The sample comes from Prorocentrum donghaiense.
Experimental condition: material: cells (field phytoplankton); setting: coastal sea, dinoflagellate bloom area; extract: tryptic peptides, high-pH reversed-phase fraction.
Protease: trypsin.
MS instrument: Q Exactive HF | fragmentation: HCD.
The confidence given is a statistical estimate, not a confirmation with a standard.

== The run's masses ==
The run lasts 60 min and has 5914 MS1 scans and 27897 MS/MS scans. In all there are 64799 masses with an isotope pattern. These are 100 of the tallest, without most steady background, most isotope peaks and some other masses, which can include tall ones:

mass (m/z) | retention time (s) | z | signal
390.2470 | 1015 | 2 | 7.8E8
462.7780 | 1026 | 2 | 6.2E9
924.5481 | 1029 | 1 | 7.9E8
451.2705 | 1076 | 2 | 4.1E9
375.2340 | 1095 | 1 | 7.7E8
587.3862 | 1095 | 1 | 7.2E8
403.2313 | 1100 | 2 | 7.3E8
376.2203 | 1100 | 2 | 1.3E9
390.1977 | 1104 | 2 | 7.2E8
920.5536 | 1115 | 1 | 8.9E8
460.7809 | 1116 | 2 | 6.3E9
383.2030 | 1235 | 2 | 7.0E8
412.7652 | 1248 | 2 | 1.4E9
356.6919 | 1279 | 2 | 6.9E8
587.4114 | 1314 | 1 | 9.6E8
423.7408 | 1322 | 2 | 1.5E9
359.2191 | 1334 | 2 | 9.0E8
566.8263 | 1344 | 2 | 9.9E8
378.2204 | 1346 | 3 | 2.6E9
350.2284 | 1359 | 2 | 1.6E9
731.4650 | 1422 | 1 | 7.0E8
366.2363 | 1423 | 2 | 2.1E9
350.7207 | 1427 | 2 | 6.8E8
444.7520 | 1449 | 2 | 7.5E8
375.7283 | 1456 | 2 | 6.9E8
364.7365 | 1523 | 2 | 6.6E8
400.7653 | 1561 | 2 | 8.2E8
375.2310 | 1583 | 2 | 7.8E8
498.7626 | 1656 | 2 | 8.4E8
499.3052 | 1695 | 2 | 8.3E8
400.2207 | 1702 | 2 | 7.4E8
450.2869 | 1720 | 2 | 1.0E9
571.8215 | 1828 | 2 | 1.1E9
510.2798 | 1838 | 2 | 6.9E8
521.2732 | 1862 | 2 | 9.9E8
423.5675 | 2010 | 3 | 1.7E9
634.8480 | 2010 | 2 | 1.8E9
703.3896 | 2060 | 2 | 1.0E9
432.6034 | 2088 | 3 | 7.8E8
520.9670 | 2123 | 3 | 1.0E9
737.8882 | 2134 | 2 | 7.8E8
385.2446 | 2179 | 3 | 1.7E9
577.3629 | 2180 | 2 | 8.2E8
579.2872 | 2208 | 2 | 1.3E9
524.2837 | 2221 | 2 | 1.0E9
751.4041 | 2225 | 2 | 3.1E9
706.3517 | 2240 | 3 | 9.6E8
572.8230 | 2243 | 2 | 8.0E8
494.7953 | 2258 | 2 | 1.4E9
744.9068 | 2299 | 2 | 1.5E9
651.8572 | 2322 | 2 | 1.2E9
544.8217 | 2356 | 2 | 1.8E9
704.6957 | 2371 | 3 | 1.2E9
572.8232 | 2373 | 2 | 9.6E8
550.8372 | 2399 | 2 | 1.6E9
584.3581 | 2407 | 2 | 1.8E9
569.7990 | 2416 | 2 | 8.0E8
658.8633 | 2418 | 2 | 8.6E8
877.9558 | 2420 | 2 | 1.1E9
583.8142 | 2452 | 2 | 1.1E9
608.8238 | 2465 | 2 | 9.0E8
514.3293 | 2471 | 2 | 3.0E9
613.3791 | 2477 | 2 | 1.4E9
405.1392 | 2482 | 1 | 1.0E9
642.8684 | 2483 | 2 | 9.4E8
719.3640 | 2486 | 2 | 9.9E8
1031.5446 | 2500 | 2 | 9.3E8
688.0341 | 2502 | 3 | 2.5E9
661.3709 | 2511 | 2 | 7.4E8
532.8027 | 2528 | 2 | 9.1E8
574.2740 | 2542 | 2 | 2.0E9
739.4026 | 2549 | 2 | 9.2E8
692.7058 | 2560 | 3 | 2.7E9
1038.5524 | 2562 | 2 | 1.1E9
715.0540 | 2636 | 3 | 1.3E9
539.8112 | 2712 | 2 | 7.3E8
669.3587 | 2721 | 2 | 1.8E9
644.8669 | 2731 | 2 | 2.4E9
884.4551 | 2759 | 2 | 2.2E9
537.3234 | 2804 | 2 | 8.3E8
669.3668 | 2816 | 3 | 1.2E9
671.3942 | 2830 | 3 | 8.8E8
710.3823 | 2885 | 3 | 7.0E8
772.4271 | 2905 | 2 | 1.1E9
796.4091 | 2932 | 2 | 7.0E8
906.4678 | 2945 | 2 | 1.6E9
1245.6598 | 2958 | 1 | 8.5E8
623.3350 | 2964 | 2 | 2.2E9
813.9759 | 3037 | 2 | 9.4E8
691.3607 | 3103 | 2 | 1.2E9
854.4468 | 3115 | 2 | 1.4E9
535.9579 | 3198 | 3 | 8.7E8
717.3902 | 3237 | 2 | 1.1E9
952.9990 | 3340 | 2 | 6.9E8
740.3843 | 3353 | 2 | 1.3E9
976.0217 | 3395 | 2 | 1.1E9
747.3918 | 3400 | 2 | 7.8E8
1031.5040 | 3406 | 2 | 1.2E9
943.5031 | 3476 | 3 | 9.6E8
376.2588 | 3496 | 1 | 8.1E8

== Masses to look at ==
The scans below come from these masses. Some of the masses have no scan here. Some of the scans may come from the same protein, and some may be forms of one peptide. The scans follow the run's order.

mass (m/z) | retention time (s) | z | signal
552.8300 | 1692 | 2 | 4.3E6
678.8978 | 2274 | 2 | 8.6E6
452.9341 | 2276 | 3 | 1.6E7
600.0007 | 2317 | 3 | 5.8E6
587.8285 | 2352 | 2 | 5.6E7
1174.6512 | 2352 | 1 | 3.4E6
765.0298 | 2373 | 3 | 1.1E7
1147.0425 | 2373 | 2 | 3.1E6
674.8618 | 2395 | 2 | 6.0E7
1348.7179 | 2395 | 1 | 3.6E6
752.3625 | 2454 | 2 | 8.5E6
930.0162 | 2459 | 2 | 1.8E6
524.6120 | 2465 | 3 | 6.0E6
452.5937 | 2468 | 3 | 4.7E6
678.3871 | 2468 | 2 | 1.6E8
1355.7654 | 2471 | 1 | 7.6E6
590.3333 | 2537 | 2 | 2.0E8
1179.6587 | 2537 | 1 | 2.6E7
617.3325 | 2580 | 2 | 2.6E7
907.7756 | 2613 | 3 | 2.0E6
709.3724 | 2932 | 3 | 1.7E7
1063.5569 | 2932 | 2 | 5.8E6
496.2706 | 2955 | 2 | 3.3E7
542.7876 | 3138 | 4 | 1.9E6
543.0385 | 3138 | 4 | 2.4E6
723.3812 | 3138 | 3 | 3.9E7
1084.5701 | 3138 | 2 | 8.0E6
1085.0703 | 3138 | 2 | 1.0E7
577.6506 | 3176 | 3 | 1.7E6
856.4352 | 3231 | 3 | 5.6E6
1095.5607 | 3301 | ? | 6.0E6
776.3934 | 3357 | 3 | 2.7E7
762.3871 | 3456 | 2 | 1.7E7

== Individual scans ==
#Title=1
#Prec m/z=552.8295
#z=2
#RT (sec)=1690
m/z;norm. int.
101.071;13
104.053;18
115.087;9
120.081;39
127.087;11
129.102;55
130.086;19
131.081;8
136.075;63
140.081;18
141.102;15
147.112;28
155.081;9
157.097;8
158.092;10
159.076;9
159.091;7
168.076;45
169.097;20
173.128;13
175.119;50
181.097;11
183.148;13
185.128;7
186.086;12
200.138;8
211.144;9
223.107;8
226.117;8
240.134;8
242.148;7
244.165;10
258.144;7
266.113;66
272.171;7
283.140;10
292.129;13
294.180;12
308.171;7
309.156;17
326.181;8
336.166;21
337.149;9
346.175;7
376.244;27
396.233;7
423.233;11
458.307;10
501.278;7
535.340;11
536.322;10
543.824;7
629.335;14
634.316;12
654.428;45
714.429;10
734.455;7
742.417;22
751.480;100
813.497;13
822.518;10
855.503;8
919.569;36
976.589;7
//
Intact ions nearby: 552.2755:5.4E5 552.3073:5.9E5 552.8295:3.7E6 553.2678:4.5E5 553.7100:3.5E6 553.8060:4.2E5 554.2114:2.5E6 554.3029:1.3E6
Interpretation: QGPAPPVVLAR - 99%
Source protein: Uncharacterized protein (PCOR1329_LOCUS13611, A0ABN9QVV1, Prorocentrum cordatum)
Ion assignments:
y7: 751.48
b3-NH3: 266.11
y1: 175.12
b2-H2O: 168.08
y6: 654.43
y9: 919.57
y7++: 376.24
b4-H2O: 336.17
internal PA: 169.10
internal PA-CO: 141.10
b7-H2O: 629.34
a1: 101.07
internal PPV: 294.18
b2: 186.09
internal GP-CO: 127.09
y8: 822.52
y4: 458.31
b3: 283.14
a2: 158.09
internal GP: 155.08
b4-NH3: 337.15
internal GPA: 226.12
precursor-H2O++: 543.82
y10: 976.59
y7-NH3: 734.46
internal LA: 185.13

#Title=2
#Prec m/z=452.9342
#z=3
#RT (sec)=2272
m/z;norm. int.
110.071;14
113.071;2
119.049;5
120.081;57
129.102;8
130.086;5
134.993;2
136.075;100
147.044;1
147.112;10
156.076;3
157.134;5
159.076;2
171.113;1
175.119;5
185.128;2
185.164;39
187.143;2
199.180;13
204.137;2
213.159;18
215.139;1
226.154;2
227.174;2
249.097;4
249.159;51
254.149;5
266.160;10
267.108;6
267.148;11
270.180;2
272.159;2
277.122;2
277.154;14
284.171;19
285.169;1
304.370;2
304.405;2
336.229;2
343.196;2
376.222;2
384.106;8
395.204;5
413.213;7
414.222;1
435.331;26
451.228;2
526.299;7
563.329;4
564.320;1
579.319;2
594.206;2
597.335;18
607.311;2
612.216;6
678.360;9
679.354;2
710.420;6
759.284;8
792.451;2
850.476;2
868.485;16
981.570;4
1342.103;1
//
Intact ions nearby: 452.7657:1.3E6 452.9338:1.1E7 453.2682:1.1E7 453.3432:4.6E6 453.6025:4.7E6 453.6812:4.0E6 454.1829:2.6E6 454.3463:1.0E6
Interpretation: YIVLGTIAIEHK - 99%
Source protein: Uncharacterized protein (PCOR1329_LOCUS44802, A0ABN9U345, Prorocentrum cordatum)
Ion assignments:
Imm-Y: 136.08
a2: 249.16
internal IV-CO: 185.16
y2: 284.17
y5: 597.34
internal IV: 213.16
y8: 868.49
b2: 277.15
Imm-H: 110.07
y2-H2O: 266.16
y1: 147.11
y1-H2O: 129.10
y4: 526.30
y3: 413.21
internal EH: 267.11
y6: 710.42
y1-NH3: 130.09
y3-H2O: 395.20
internal IA-CO: 157.13
internal LGT-H2O: 254.15
y9: 981.57
internal EH-H2O: 249.10
y8-H2O: 850.48
internal IA: 185.13
b3: 376.22
internal TI-CO: 187.14
internal GT: 159.08
internal AIEH: 451.23
internal LGT: 272.16
y5-H2O: 579.32
internal VLG: 270.18
internal GTIA: 343.20
internal LG: 171.11
internal TI: 215.14

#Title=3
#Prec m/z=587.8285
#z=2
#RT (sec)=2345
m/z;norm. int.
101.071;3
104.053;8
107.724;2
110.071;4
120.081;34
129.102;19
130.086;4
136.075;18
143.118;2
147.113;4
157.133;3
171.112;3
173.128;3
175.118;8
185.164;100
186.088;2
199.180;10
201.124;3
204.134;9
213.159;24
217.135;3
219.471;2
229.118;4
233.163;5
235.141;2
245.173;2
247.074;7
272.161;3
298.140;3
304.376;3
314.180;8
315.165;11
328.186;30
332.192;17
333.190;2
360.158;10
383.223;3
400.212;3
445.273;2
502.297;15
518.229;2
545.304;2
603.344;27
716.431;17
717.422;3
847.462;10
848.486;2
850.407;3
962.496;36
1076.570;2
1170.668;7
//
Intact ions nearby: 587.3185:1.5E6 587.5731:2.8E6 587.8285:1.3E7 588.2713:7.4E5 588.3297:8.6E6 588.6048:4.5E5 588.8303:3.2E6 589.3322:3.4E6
Interpretation: VIDMLTGLQGK - 99%
Source protein: Uncharacterized protein (PCOR1329_LOCUS31352, A0ABN9SPE9, Prorocentrum cordatum)
Ion assignments:
a2: 185.16
y9: 962.50
b3: 328.19
y6: 603.34
b2: 213.16
y1-H2O: 129.10
y7: 716.43
y3: 332.19
y5: 502.30
y3-NH3: 315.17
y8: 847.46
internal IDM: 360.16
y2: 204.13
y3-H2O: 314.18
Imm-M: 104.05
internal DM: 247.07
y1-NH3: 130.09
y1: 147.11
internal ID: 229.12
Imm-Q: 101.07
internal ID-CO: 201.12
internal LTG: 272.16
internal GL: 171.11
internal GL-CO: 143.12
y4: 445.27
internal QG: 186.09

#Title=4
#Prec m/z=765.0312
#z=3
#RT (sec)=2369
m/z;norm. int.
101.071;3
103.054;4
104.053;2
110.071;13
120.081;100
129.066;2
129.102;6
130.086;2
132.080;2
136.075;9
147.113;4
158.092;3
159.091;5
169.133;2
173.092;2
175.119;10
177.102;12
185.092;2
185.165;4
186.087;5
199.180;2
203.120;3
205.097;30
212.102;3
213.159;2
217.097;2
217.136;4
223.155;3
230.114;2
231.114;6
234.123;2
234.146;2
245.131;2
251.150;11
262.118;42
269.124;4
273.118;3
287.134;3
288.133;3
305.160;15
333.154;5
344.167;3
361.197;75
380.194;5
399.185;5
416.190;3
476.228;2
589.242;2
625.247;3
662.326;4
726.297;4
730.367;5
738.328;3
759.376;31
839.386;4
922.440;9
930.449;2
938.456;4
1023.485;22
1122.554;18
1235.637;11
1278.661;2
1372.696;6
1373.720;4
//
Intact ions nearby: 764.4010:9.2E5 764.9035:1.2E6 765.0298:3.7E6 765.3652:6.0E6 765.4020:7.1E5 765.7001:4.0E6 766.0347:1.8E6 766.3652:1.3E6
Interpretation: FGGATGNMNAHLVTYPSVDWR - 99%
Source protein: Adenylosuccinate lyase (PCOR1329_LOCUS85455, A0ABN9YFJ4, Prorocentrum cordatum)
Ion assignments:
Imm-F: 120.08
y2: 361.20
b3: 262.12
y6: 759.38
b2: 205.10
y8: 1023.49
y9: 1122.55
a4: 305.16
Imm-H: 110.07
a2: 177.10
internal HL: 251.15
y10: 1235.64
y1: 175.12
Imm-Y: 136.08
y7: 922.44
y11: 1372.70
b4: 333.15
internal PSVD: 399.19
y6++: 380.19
internal NA: 186.09
Imm-W: 159.09
internal LV-CO: 185.17
y5: 662.33
internal GA-CO: 101.07
y2-NH3: 344.17
internal GGAT: 287.13
b5-H2O: 416.19
internal HL-CO: 223.16
internal GAT-H2O: 212.10
internal TGN: 273.12
y1-NH3: 158.09
internal GAT: 230.11
internal PS: 185.09
internal LV: 213.16
y3: 476.23
a3: 234.12
internal AT: 173.09
y16++: 930.45
Imm-M: 104.05
internal GA: 129.07

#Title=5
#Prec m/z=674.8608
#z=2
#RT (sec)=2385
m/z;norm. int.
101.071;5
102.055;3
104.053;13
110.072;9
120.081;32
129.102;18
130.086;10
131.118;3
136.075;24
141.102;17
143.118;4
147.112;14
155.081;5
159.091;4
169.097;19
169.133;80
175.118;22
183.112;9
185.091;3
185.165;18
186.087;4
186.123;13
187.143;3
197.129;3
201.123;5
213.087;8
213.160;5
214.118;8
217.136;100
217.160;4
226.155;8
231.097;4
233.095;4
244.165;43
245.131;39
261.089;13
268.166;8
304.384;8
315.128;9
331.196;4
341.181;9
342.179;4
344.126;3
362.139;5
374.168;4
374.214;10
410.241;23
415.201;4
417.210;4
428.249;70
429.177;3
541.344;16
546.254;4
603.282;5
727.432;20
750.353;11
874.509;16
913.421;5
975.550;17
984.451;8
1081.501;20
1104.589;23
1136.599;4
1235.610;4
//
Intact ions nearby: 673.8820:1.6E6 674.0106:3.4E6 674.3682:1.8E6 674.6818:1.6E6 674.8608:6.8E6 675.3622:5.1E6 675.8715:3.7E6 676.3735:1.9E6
Interpretation: IMETFSVIPSPK - 99%
Source protein: Tubulin beta chain (PCOR1329_LOCUS60617, A0ABN9VUA8, Prorocentrum cordatum)
Ion assignments:
a2: 217.14
y4: 428.25
y2: 244.17
b2: 245.13
Imm-F: 120.08
y4-H2O: 410.24
y10: 1104.59
y7: 727.43
y1-H2O: 129.10
internal VI-CO: 185.17
y9: 975.55
y1: 147.11
Imm-M: 104.05
internal ME: 261.09
y1-NH3: 130.09
internal ET-H2O: 213.09
y2-H2O: 226.16
internal MET: 362.14
internal VI: 213.16
y3: 331.20
internal ME-CO: 233.10
internal ET: 231.10
internal MET-H2O: 344.13
Imm-E: 102.06
internal PS: 185.09

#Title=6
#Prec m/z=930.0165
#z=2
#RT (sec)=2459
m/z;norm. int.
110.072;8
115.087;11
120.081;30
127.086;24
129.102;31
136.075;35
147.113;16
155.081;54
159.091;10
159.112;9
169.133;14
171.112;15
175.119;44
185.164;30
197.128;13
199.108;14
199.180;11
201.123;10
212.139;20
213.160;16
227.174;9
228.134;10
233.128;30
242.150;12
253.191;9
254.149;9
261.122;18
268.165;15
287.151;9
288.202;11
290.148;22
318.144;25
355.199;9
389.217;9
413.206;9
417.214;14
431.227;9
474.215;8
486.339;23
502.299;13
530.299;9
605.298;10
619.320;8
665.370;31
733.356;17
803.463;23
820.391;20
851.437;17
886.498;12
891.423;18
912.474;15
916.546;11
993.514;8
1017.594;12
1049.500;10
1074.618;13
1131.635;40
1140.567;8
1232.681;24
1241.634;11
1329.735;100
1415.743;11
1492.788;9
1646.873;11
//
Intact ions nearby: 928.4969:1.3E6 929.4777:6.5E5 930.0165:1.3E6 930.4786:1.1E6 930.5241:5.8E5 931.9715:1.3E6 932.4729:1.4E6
Interpretation: VIGPYPTGGTITTDVVLR - 99%
Source protein: Uncharacterized protein (PCOR1329_LOCUS3831, A0ABN9PLM6, Prorocentrum cordatum)
Ion assignments:
y13: 1329.74
y1: 175.12
y11: 1131.64
Imm-Y: 136.08
y13++: 665.37
a2: 185.16
internal GPY: 318.14
y12: 1232.68
y4: 486.34
y7: 803.46
b2: 213.16
internal IGP: 268.17
a5: 502.30
y10: 1074.62
y9: 1017.59
y2: 288.20
y8: 916.55
y16: 1646.87
y14: 1492.79
internal IGPY: 431.23
b5: 530.30

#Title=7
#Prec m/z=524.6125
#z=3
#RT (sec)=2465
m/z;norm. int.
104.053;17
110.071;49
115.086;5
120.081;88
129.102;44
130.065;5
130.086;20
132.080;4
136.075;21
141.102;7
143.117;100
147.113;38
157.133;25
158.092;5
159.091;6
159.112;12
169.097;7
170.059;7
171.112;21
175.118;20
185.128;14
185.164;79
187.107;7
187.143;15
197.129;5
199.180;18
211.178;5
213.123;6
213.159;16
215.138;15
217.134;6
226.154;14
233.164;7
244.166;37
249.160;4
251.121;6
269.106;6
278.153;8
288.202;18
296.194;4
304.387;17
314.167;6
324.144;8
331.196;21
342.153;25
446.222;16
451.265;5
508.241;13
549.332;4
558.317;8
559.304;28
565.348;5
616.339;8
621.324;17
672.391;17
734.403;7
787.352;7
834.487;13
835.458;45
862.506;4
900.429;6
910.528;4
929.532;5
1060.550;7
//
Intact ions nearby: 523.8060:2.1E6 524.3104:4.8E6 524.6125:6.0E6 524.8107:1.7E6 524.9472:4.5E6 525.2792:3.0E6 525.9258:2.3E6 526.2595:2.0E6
Interpretation: GIGFHMSGILIDSPK - 99%
Source protein: Transaldolase (PCOR1329_LOCUS48832, A0ABN9UJU1, Prorocentrum cordatum)
Ion assignments:
a2: 143.12
Imm-F: 120.08
Imm-H: 110.07
y1-H2O: 129.10
y1: 147.11
y2: 244.17
y5: 559.30
internal GFH: 342.15
y3: 331.20
b2: 171.11
y1-NH3: 130.09
Imm-M: 104.05
y6: 672.39
b12++: 621.32
y4: 446.22
y2-H2O: 226.15
b8: 787.35
y10: 1060.55
b9: 900.43
internal HM: 269.11
y3-NH3: 314.17
y9: 929.53

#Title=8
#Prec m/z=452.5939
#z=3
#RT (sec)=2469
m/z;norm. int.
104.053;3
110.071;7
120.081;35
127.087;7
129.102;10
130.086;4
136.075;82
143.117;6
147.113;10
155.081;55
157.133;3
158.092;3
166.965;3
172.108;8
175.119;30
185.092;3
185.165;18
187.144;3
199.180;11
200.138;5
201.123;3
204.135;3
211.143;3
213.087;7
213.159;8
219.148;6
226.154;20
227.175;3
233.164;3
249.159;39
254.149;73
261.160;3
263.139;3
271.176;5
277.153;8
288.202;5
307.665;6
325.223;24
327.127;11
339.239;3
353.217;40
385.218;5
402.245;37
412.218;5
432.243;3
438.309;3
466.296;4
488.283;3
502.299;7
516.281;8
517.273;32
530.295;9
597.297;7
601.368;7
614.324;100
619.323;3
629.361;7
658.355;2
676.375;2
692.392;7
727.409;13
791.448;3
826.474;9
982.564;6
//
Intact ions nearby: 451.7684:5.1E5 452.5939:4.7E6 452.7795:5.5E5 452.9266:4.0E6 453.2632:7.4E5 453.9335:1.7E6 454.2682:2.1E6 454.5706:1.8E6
Interpretation: YLPGVVLPDNIR - 99%
Source protein: Glycerol-3-phosphate dehydrogenase [NAD(+)] (PCOR1329_LOCUS69153, A0ABN9WT98, Prorocentrum cordatum)
Ion assignments:
y5: 614.32
Imm-Y: 136.08
internal PGV: 254.15
internal PG: 155.08
internal PGVV: 353.22
a2: 249.16
y3: 402.25
y4: 517.27
y1: 175.12
internal VL-CO: 185.17
y6: 727.41
internal PDN: 327.13
b5: 530.30
y7: 826.47
internal VL: 213.16
b2: 277.15
b6: 629.36
internal PG-CO: 127.09
internal PD: 213.09
a5: 502.30
y5-NH3: 597.30
a6: 601.37
y5++: 307.67
y9: 982.56
y2: 288.20
y3-NH3: 385.22
y2-NH3: 271.18
internal PD-CO: 185.09
y1-NH3: 158.09
internal LP: 211.14

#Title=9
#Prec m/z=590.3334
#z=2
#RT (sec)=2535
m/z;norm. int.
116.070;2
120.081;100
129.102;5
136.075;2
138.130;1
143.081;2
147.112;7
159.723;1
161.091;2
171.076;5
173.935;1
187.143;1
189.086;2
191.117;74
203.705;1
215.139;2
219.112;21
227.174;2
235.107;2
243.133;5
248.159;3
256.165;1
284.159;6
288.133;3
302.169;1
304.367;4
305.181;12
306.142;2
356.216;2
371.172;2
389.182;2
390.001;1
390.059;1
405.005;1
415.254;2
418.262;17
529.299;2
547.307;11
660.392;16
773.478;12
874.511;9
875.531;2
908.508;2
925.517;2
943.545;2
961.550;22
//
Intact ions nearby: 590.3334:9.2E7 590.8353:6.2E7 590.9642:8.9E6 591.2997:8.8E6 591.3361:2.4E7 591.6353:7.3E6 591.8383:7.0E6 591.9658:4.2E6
Interpretation: AFSTLLELGTK - 99%
Source protein: Cytochrome c peroxidase, mitochondrial (PCOR1329_LOCUS4487, A0ABN9PN84, Prorocentrum cordatum)
Ion assignments:
Imm-F: 120.08
a2: 191.12
y9: 961.55
b2: 219.11
y4: 418.26
y6: 660.39
y7: 773.48
y3: 305.18
y5: 547.31
y8: 874.51
y1: 147.11
internal STL-H2O: 284.16
y1-H2O: 129.10
internal ST-H2O: 171.08
internal LE: 243.13
y2: 248.16
b3-H2O: 288.13
internal FS: 235.11
b4-H2O: 389.18
b3: 306.14
y5-H2O: 529.30
internal LLE: 356.22
internal ST: 189.09
internal ST-CO: 161.09
internal TL: 215.14
y9-H2O: 943.55
internal LL: 227.17
internal STLL: 415.25
internal TL-CO: 187.14
internal STL: 302.17

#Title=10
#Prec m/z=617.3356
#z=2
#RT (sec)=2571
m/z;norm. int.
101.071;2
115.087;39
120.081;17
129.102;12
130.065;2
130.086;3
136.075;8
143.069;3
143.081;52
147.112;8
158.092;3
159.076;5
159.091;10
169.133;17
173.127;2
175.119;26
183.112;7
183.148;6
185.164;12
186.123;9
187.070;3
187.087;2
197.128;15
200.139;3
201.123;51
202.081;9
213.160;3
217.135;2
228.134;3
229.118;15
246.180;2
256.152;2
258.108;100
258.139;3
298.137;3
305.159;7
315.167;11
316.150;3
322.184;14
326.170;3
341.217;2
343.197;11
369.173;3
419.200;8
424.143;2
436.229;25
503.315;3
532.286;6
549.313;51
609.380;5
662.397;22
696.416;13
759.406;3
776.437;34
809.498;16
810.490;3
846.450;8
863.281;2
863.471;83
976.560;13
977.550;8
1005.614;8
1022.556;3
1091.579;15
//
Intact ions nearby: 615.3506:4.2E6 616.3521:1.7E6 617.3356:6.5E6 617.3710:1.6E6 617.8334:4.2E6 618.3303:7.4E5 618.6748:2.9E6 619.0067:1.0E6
Interpretation: AADLSNIINFR - 90%
Source protein: Uncharacterized protein (PCOR1329_LOCUS44802, A0ABN9U345, Prorocentrum cordatum)
Ion assignments:
b3: 258.11
y7: 863.47
b2: 143.08
y4: 549.31
internal LS: 201.12
a2: 115.09
y6: 776.44
y1: 175.12
y3: 436.23
y5: 662.40
Imm-F: 120.08
internal DL: 229.12
y9: 1091.58
y2: 322.18
y8: 976.56
internal LSN: 315.17
internal SN: 202.08
y3-NH3: 419.20
y7-NH3: 846.45
y2-NH3: 305.16
internal LS-H2O: 183.11
y4-NH3: 532.29
internal AD-CO: 159.08
internal NI: 228.13
internal AD: 187.07
y6-NH3: 759.41
internal DLS: 316.15
internal NI-CO: 200.14
internal DLS-H2O: 298.14
y1-NH3: 158.09
internal NII: 341.22
internal LS-CO: 173.13

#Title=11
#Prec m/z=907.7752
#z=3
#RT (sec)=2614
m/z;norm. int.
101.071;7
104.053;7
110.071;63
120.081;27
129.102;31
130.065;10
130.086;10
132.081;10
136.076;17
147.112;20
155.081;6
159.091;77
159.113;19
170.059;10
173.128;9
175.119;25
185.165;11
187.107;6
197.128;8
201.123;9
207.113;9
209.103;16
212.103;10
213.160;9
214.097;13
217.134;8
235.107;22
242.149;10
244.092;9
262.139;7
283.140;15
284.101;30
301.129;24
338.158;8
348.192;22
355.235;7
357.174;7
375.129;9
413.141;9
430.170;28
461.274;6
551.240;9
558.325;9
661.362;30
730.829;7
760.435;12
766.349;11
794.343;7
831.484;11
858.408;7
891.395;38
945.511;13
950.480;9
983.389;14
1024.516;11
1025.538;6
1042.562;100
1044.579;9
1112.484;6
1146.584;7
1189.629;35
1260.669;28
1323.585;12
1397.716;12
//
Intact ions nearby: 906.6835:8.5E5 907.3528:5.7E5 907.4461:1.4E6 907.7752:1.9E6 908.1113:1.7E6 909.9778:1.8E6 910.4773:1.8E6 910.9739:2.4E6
Interpretation: WNEMLFHDLHHAFPNAVGTLSQR isolated at M+1 - 99%
Source protein: Fatty acid desaturase domain-containing protein (PCOR1329_LOCUS19203, A0ABN9RDW9, Prorocentrum cordatum)
Ion assignments:
y10: 1042.56
Imm-W: 159.09
Imm-H: 110.07
y11: 1189.63
y6: 661.36
b2-NH3: 284.10
b3: 430.17
y12: 1260.67
Imm-F: 120.08
y1: 175.12
b2: 301.13
internal HA: 209.10
internal PNA: 283.14
y9: 945.51
y7: 760.44
y13: 1397.72
b10: 1323.59
b12++: 766.35
internal PN: 212.10
internal LS: 201.12
internal NE: 244.09
y17++: 950.48
b3-NH3: 413.14
internal LS-CO: 173.13
Imm-M: 104.05
b11++: 730.83
Imm-Q: 101.07
y10-NH3: 1025.54

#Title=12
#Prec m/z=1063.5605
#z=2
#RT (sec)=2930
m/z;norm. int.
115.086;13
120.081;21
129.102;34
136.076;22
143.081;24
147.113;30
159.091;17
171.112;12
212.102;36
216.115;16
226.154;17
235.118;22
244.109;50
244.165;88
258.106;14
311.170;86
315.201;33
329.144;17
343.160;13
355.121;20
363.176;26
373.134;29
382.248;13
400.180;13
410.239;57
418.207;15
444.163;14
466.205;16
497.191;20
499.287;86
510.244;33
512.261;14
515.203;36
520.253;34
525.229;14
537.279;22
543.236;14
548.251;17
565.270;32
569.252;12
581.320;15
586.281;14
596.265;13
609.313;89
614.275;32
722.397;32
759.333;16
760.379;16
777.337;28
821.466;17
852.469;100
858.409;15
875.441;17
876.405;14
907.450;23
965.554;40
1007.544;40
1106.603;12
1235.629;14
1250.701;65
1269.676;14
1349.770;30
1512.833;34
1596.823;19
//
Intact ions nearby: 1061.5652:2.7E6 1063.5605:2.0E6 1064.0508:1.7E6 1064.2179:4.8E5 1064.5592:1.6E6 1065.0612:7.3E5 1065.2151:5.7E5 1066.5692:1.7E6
Interpretation: AAEGADVYVWVLPHQFVPK - 99%
Source protein: Glycerol-3-phosphate dehydrogenase [NAD(+)] (PCOR1329_LOCUS69153, A0ABN9WT98, Prorocentrum cordatum)
Ion assignments:
y7: 852.47
internal PHQFV: 609.31
y2: 244.17
y10: 1250.70
y8: 965.55
b6: 515.20
y12: 1512.83
y1-H2O: 129.10
internal PHQF: 510.24
b7: 614.28
y11: 1349.77
y1: 147.11
internal EGAD: 373.13
b8: 777.34
internal PHQ: 363.18
b2: 143.08
Imm-Y: 136.08
Imm-F: 120.08
b6-H2O: 497.19
y2-H2O: 226.15
Imm-W: 159.09
b4: 329.14
b8-H2O: 759.33
internal HQFV: 512.26
internal AEG: 258.11
b9: 876.41
a7: 586.28
b7-H2O: 596.27
b5: 400.18
a2: 115.09
internal GADV: 343.16

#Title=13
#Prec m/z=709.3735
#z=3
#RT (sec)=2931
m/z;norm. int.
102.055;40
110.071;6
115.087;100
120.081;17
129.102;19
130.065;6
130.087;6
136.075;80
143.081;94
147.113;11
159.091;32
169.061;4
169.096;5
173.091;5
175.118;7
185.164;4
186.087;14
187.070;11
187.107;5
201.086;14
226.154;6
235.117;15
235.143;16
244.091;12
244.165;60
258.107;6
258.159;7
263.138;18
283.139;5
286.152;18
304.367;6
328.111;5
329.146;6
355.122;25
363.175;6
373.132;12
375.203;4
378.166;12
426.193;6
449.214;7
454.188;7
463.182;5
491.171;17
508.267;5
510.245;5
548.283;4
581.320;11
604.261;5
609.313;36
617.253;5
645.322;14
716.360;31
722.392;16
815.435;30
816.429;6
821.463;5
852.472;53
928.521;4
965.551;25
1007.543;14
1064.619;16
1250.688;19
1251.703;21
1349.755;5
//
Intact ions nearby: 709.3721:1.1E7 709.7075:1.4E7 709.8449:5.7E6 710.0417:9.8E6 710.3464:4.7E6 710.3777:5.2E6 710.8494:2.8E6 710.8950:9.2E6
The same neutral mass as scan 12, in a different charge state and at about the same time. The peaks in common include scan 12's b2, b4, y1, y2, y7, y8, y10 and y11.
Interpretation: AAEGADVYVWVLPHQFVPK - 99%
Source protein: Glycerol-3-phosphate dehydrogenase [NAD(+)] (PCOR1329_LOCUS69153, A0ABN9WT98, Prorocentrum cordatum)
Ion assignments:
a2: 115.09
b2: 143.08
Imm-Y: 136.08
y2: 244.17
y7: 852.47
Imm-E: 102.06
internal PHQFV: 609.31
Imm-W: 159.09
y8: 965.55
y10: 1250.69
y1-H2O: 129.10
internal VW: 286.15
internal VY: 263.14
Imm-F: 120.08
internal VY-CO: 235.14
y9: 1064.62
internal PH: 235.12
internal AE: 201.09
internal DVY: 378.17
internal GAD: 244.09
internal EGAD: 373.13
y1: 147.11
internal EG: 187.07
internal VW-CO: 258.16
internal YVW: 449.21
internal PHQ: 363.18
y2-H2O: 226.15
y1-NH3: 130.09
Imm-H: 110.07
internal AEG: 258.11
b4: 329.15
internal PHQF: 510.25
internal AE-CO: 173.09
y11: 1349.76
internal EG-H2O: 169.06
internal VYVW: 548.28
internal QFV: 375.20

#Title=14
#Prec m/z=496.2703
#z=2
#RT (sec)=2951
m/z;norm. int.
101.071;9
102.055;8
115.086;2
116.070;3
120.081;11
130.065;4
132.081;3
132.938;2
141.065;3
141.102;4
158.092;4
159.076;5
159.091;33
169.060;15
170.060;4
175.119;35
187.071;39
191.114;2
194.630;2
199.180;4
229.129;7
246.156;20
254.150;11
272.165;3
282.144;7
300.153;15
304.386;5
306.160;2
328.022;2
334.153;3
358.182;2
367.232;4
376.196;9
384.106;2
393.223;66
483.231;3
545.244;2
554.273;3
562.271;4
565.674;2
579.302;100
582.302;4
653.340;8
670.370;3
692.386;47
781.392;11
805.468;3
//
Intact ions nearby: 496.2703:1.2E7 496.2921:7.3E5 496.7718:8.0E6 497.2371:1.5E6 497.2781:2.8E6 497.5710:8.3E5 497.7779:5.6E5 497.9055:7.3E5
Interpretation: EGLLWFAR - 99%
Source protein: Uncharacterized protein (PCOR1329_LOCUS44802, A0ABN9U345, Prorocentrum cordatum)
Ion assignments:
y4: 579.30
y3: 393.22
y5: 692.39
b2: 187.07
y1: 175.12
Imm-W: 159.09
y2: 246.16
b2-H2O: 169.06
b3: 300.15
Imm-F: 120.08
y3-NH3: 376.20
a1: 102.06
y2-NH3: 229.13
b3-H2O: 282.14
a2: 159.08
y4-NH3: 562.27
y1-NH3: 158.09
y6: 805.47
internal WF: 334.15
internal WF-CO: 306.16

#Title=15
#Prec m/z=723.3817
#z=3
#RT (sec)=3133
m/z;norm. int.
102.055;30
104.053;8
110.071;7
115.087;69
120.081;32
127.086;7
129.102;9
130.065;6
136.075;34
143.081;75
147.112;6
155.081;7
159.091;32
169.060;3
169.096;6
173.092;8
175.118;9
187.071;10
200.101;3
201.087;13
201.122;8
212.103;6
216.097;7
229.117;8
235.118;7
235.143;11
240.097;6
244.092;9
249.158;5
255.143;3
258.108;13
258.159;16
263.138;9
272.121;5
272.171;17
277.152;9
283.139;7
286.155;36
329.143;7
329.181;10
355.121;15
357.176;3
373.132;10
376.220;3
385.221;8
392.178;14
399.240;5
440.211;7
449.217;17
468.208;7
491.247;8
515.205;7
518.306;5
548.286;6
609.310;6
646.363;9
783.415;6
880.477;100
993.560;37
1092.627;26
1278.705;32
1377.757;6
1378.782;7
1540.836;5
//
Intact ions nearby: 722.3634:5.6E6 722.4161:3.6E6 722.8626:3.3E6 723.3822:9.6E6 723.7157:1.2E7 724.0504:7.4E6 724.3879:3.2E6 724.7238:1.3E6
Interpretation: AAEGADIYVWVLPHQFVPR - 99%
Source protein: a variant or close relative of Glycerol-3-phosphate dehydrogenase [NAD(+)] (PCOR1329_LOCUS69153, A0ABN9WT98, Prorocentrum cordatum)
Ion assignments:
y7: 880.48
b2: 143.08
a2: 115.09
y8: 993.56
internal VW: 286.16
Imm-Y: 136.08
Imm-F: 120.08
y10: 1278.71
Imm-W: 159.09
Imm-E: 102.06
y9: 1092.63
internal YVW: 449.22
y2: 272.17
internal VW-CO: 258.16
internal DIY: 392.18
internal AEG: 258.11
internal AE: 201.09
internal YV-CO: 235.14
internal EGAD: 373.13
internal EG: 187.07
y1: 175.12
y5: 646.36
internal GAD: 244.09
internal IY: 277.15
internal YV: 263.14
internal DI-CO: 201.12
internal VWV: 385.22
internal DI: 229.12
internal DIYV: 491.25
internal AE-CO: 173.09
internal PH: 235.12
Imm-H: 110.07
b4: 329.14
b6: 515.21
y11: 1377.76
internal YVWV: 548.29
y6: 783.42
internal AEG-H2O: 240.10
internal PHQFV: 609.31
y12: 1540.84
internal WVL: 399.24
internal IY-CO: 249.16
y4: 518.31
b3: 272.12
y2-NH3: 255.14
internal IYV: 376.22
internal EG-H2O: 169.06
internal GADI: 357.18

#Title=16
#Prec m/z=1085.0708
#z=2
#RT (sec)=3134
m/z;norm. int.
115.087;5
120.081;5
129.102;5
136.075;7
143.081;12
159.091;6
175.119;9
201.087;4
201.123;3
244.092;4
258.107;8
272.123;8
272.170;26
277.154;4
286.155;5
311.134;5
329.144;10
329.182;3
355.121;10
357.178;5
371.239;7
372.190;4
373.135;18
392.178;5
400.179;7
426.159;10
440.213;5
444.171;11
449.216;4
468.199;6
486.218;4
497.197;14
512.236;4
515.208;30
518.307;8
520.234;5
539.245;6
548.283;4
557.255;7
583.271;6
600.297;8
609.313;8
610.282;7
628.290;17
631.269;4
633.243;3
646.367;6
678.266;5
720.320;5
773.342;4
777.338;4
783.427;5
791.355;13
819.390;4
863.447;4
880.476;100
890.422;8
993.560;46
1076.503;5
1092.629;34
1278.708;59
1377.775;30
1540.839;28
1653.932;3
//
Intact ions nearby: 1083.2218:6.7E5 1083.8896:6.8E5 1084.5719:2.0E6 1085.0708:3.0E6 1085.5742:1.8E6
Interpretation: AAEGADIYVWVLPHQFVPR isolated at M+1 - 99%
Source protein: a variant or close relative of Glycerol-3-phosphate dehydrogenase [NAD(+)] (PCOR1329_LOCUS69153, A0ABN9WT98, Prorocentrum cordatum)
Ion assignments:
y7: 880.48
y10: 1278.71
y8: 993.56
y9: 1092.63
b6: 515.21
y11: 1377.78
y12: 1540.84
y2: 272.17
internal EGAD: 373.14
b7: 628.29
b6-H2O: 497.20
b8: 791.36
b2: 143.08
b4: 329.14
y1: 175.12
b9: 890.42
a7: 600.30
y4: 518.31
internal PHQFV: 609.31
internal AEG: 258.11
b3: 272.12
y3: 371.24
Imm-Y: 136.08
b5: 400.18
b7-H2O: 610.28
y5: 646.37
Imm-W: 159.09
internal DIY: 392.18
Imm-F: 120.08
y6: 783.43
a2: 115.09
b10: 1076.50
internal GADI: 357.18
b4-H2O: 311.13
internal VW: 286.16
a5: 372.19
internal IY: 277.15
internal GAD: 244.09
y7-NH3: 863.45
internal YVWV: 548.28
internal AE: 201.09
internal YVW: 449.22
b8-H2O: 773.34
y13: 1653.93

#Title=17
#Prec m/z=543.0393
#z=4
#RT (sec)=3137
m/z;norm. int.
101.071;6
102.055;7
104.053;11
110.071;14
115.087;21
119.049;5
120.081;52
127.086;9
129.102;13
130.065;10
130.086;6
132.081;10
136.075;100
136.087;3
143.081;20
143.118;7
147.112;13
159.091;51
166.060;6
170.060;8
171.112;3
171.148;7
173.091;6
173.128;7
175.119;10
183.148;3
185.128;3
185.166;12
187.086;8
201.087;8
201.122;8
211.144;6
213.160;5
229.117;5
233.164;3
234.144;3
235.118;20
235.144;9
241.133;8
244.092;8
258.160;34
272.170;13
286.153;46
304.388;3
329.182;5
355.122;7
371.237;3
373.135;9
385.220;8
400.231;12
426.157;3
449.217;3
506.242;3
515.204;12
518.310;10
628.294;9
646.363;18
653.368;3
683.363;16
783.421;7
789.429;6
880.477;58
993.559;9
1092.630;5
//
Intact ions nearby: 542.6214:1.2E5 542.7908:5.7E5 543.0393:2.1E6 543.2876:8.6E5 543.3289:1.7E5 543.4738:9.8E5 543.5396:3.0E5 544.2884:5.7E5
Interpretation: AAEGADIYVWVLPHQFVPR isolated at M+1 - 99%
Source protein: a variant or close relative of Glycerol-3-phosphate dehydrogenase [NAD(+)] (PCOR1329_LOCUS69153, A0ABN9WT98, Prorocentrum cordatum)
Ion assignments:
Imm-Y: 136.08
y7: 880.48
Imm-F: 120.08
Imm-W: 159.09
internal VW: 286.15
internal VW-CO: 258.16
a2: 115.09
b2: 143.08
internal PH: 235.12
y5: 646.36
Imm-H: 110.07
y2: 272.17
b6: 515.20
internal VL-CO: 185.17
y1: 175.12
y4: 518.31
y8: 993.56
b7: 628.29
internal EGAD: 373.14
internal DI-CO: 201.12
internal VWV: 385.22
internal GAD: 244.09
internal AE: 201.09
Imm-E: 102.06
y6: 783.42
Imm-Q: 101.07
internal AE-CO: 173.09
internal LP: 211.14
y9: 1092.63
internal DI: 229.12
internal VL: 213.16
y3: 371.24
internal YVW: 449.22
internal LP-CO: 183.15

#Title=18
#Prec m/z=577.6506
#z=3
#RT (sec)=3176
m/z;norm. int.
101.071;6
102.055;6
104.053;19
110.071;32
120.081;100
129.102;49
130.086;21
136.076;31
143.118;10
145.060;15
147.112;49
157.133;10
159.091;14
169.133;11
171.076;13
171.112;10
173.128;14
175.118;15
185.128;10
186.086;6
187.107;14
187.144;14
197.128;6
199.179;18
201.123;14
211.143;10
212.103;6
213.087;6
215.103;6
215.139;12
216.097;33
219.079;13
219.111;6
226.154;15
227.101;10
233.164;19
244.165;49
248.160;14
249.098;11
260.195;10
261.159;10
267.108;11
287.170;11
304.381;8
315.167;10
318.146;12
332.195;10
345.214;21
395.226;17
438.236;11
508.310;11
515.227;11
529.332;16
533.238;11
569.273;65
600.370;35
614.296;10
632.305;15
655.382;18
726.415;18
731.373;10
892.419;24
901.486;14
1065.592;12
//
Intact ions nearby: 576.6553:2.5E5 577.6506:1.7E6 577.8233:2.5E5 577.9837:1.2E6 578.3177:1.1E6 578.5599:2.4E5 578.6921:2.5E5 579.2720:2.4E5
Interpretation: KPDPMPPELAFLFTK - 90%
Source protein: Fatty acid desaturase domain-containing protein (PCOR1329_LOCUS19203, A0ABN9RDW9, Prorocentrum cordatum)
Ion assignments:
Imm-F: 120.08
b5: 569.27
y1-H2O: 129.10
y1: 147.11
b8: 892.42
y1-NH3: 130.09
Imm-M: 104.05
y6: 726.42
y5: 655.38
y3: 395.23
b2: 226.15
y2: 248.16
y9: 1065.59
b4: 438.24
y4: 508.31
internal LAF: 332.20
Imm-E: 102.06

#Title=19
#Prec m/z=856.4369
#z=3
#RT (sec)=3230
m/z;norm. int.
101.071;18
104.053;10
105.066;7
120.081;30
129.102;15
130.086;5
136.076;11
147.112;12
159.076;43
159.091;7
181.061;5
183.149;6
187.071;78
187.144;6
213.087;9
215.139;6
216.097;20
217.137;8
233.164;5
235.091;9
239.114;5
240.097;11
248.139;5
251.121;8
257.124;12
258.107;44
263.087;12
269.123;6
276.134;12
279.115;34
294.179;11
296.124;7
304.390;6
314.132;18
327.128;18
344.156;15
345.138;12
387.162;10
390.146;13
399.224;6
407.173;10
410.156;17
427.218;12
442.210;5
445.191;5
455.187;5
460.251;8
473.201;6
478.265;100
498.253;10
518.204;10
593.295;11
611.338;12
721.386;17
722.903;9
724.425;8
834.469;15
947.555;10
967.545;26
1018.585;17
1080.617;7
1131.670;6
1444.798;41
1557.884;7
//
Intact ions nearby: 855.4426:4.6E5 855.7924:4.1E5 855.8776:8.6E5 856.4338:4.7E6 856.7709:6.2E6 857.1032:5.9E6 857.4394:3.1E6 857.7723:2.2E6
Interpretation: DAASQQFMMLPTDIALLKDPSFK - 99%
Source protein: Cytochrome c peroxidase, mitochondrial (PCOR1329_LOCUS4487, A0ABN9PN84, Prorocentrum cordatum)
Ion assignments:
y4: 478.27
b2: 187.07
b3: 258.11
a2: 159.08
y13: 1444.80
internal FM: 279.12
Imm-F: 120.08
internal SQ: 216.10
Imm-Q: 101.07
b4-H2O: 327.13
internal PTD: 314.13
y9: 1018.59
internal FMM: 410.16
y6: 721.39
y1-H2O: 129.10
internal SQQ: 344.16
y7: 834.47
y1: 147.11
internal MM: 263.09
internal PTDIAL: 611.34
internal LPTD: 427.22
b4: 345.14
internal QQ: 257.12
internal QF: 276.13
y2: 294.18
y5: 593.30
b3-H2O: 240.10
Imm-M: 104.05
internal PTDIA: 498.25
y8: 947.56
internal QFM: 407.17
internal MM-CO: 235.09
internal DP: 213.09
y13++: 722.90
y4-H2O: 460.25
internal FM-CO: 251.12
internal PTD-H2O: 296.12
y14: 1557.88
y10: 1131.67
b5: 473.20
y1-NH3: 130.09
b5-H2O: 455.19
internal QF-CO: 248.14

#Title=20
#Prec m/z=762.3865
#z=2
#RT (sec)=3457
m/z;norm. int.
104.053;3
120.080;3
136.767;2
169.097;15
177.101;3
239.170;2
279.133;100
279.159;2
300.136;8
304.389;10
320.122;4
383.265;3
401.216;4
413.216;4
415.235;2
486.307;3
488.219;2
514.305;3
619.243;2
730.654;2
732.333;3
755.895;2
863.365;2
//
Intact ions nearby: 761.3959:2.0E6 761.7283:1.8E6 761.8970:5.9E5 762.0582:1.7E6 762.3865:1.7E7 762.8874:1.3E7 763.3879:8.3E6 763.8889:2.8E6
Interpretation: GFDPAMIMVLGLPY - 85%; or another sequence or form - 15%
Source protein: Uncharacterized protein (PCOR1329_LOCUS34936, A0ABN9T368, Prorocentrum cordatum)
Ion assignments:
y2: 279.13
internal PA: 169.10
internal PAM: 300.14
internal MVLG: 401.22
b3: 320.12
internal PAMI: 413.22
Imm-F: 120.08
a2: 177.10
internal VLGL: 383.27
b7: 732.33
Imm-M: 104.05
b5: 488.22
b8: 863.37
b6: 619.24

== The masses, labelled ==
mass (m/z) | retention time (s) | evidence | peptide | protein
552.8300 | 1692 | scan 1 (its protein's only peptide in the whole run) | QGPAPPVVLAR | Uncharacterized protein (A0ABN9QVV1) (rests on one peptide)
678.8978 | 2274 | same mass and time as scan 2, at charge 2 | YIVLGTIAIEHK | Uncharacterized protein (A0ABN9U345)
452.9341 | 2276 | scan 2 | YIVLGTIAIEHK | Uncharacterized protein (A0ABN9U345)
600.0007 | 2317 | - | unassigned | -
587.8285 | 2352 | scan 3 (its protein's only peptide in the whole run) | VIDMLTGLQGK | Uncharacterized protein (A0ABN9SPE9) (rests on one peptide)
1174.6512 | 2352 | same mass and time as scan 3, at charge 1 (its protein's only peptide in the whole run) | VIDMLTGLQGK | Uncharacterized protein (A0ABN9SPE9) (rests on one peptide)
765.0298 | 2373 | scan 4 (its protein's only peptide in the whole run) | FGGATGNMNAHLVTYPSVDWR | Adenylosuccinate lyase (A0ABN9YFJ4) (rests on one peptide)
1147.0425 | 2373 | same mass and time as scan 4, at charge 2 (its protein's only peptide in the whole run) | FGGATGNMNAHLVTYPSVDWR | Adenylosuccinate lyase (A0ABN9YFJ4) (rests on one peptide)
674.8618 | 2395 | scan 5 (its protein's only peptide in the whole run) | IMETFSVIPSPK | Tubulin beta chain (A0ABN9VUA8) (rests on one peptide)
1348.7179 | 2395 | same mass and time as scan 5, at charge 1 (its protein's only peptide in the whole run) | IMETFSVIPSPK | Tubulin beta chain (A0ABN9VUA8) (rests on one peptide)
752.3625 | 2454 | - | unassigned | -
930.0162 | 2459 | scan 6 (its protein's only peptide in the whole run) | VIGPYPTGGTITTDVVLR | Uncharacterized protein (A0ABN9PLM6) (rests on one peptide)
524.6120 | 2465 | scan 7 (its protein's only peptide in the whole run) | GIGFHMSGILIDSPK | Transaldolase (A0ABN9UJU1) (rests on one peptide)
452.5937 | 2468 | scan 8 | YLPGVVLPDNIR | Glycerol-3-phosphate dehydrogenase [NAD(+)] (A0ABN9WT98)
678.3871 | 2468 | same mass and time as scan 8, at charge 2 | YLPGVVLPDNIR | Glycerol-3-phosphate dehydrogenase [NAD(+)] (A0ABN9WT98)
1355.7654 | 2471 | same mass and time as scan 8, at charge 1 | YLPGVVLPDNIR | Glycerol-3-phosphate dehydrogenase [NAD(+)] (A0ABN9WT98)
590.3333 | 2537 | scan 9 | AFSTLLELGTK | Cytochrome c peroxidase, mitochondrial (A0ABN9PN84)
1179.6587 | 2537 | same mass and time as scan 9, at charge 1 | AFSTLLELGTK | Cytochrome c peroxidase, mitochondrial (A0ABN9PN84)
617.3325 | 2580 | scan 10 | AADLSNIINFR | Uncharacterized protein (A0ABN9U345)
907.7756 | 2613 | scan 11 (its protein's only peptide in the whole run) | WNEMLFHDLHHAFPNAVGTLSQR isolated at M+1 | Fatty acid desaturase domain-containing protein (A0ABN9RDW9) (rests on one peptide)
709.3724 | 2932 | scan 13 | AAEGADVYVWVLPHQFVPK | Glycerol-3-phosphate dehydrogenase [NAD(+)] (A0ABN9WT98)
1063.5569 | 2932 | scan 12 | AAEGADVYVWVLPHQFVPK | Glycerol-3-phosphate dehydrogenase [NAD(+)] (A0ABN9WT98)
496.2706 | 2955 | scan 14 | EGLLWFAR | Uncharacterized protein (A0ABN9U345)
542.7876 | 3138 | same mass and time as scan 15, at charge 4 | AAEGADIYVWVLPHQFVPR | a variant or close relative of Glycerol-3-phosphate dehydrogenase [NAD(+)] (A0ABN9WT98)
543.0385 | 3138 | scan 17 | AAEGADIYVWVLPHQFVPR isolated at M+1 | a variant or close relative of Glycerol-3-phosphate dehydrogenase [NAD(+)] (A0ABN9WT98)
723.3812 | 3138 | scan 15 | AAEGADIYVWVLPHQFVPR | a variant or close relative of Glycerol-3-phosphate dehydrogenase [NAD(+)] (A0ABN9WT98)
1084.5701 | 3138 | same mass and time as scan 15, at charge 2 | AAEGADIYVWVLPHQFVPR | a variant or close relative of Glycerol-3-phosphate dehydrogenase [NAD(+)] (A0ABN9WT98)
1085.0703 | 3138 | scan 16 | AAEGADIYVWVLPHQFVPR isolated at M+1 | a variant or close relative of Glycerol-3-phosphate dehydrogenase [NAD(+)] (A0ABN9WT98)
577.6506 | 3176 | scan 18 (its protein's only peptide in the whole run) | KPDPMPPELAFLFTK | Fatty acid desaturase domain-containing protein (A0ABN9RDW9) (rests on one peptide)
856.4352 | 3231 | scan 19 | DAASQQFMMLPTDIALLKDPSFK | Cytochrome c peroxidase, mitochondrial (A0ABN9PN84)
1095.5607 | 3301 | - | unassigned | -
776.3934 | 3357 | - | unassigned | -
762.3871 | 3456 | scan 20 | GFDPAMIMVLGLPY | Uncharacterized protein (A0ABN9T368)

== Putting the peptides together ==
- Scans 2, 10 and 14: 3 peptides of Uncharacterized protein (PCOR1329_LOCUS44802, A0ABN9U345, Prorocentrum cordatum). These scans cover residues 185-196, 308-315 and 497-507 of its 531 residues.
- Scans 8, 12, 13, 15, 16 and 17: 3 peptides of Glycerol-3-phosphate dehydrogenase [NAD(+)] (PCOR1329_LOCUS69153, A0ABN9WT98, Prorocentrum cordatum) or of its close relatives.
- Scans 9 and 19: 2 peptides of Cytochrome c peroxidase, mitochondrial (PCOR1329_LOCUS4487, A0ABN9PN84, Prorocentrum cordatum). These scans cover residues 68-90 and 110-120 of its 126 residues.
- Scans 11 and 18: 2 peptides of Fatty acid desaturase domain-containing protein (PCOR1329_LOCUS19203, A0ABN9RDW9, Prorocentrum cordatum). These scans cover residues 90-104 and 387-409 of its 457 residues.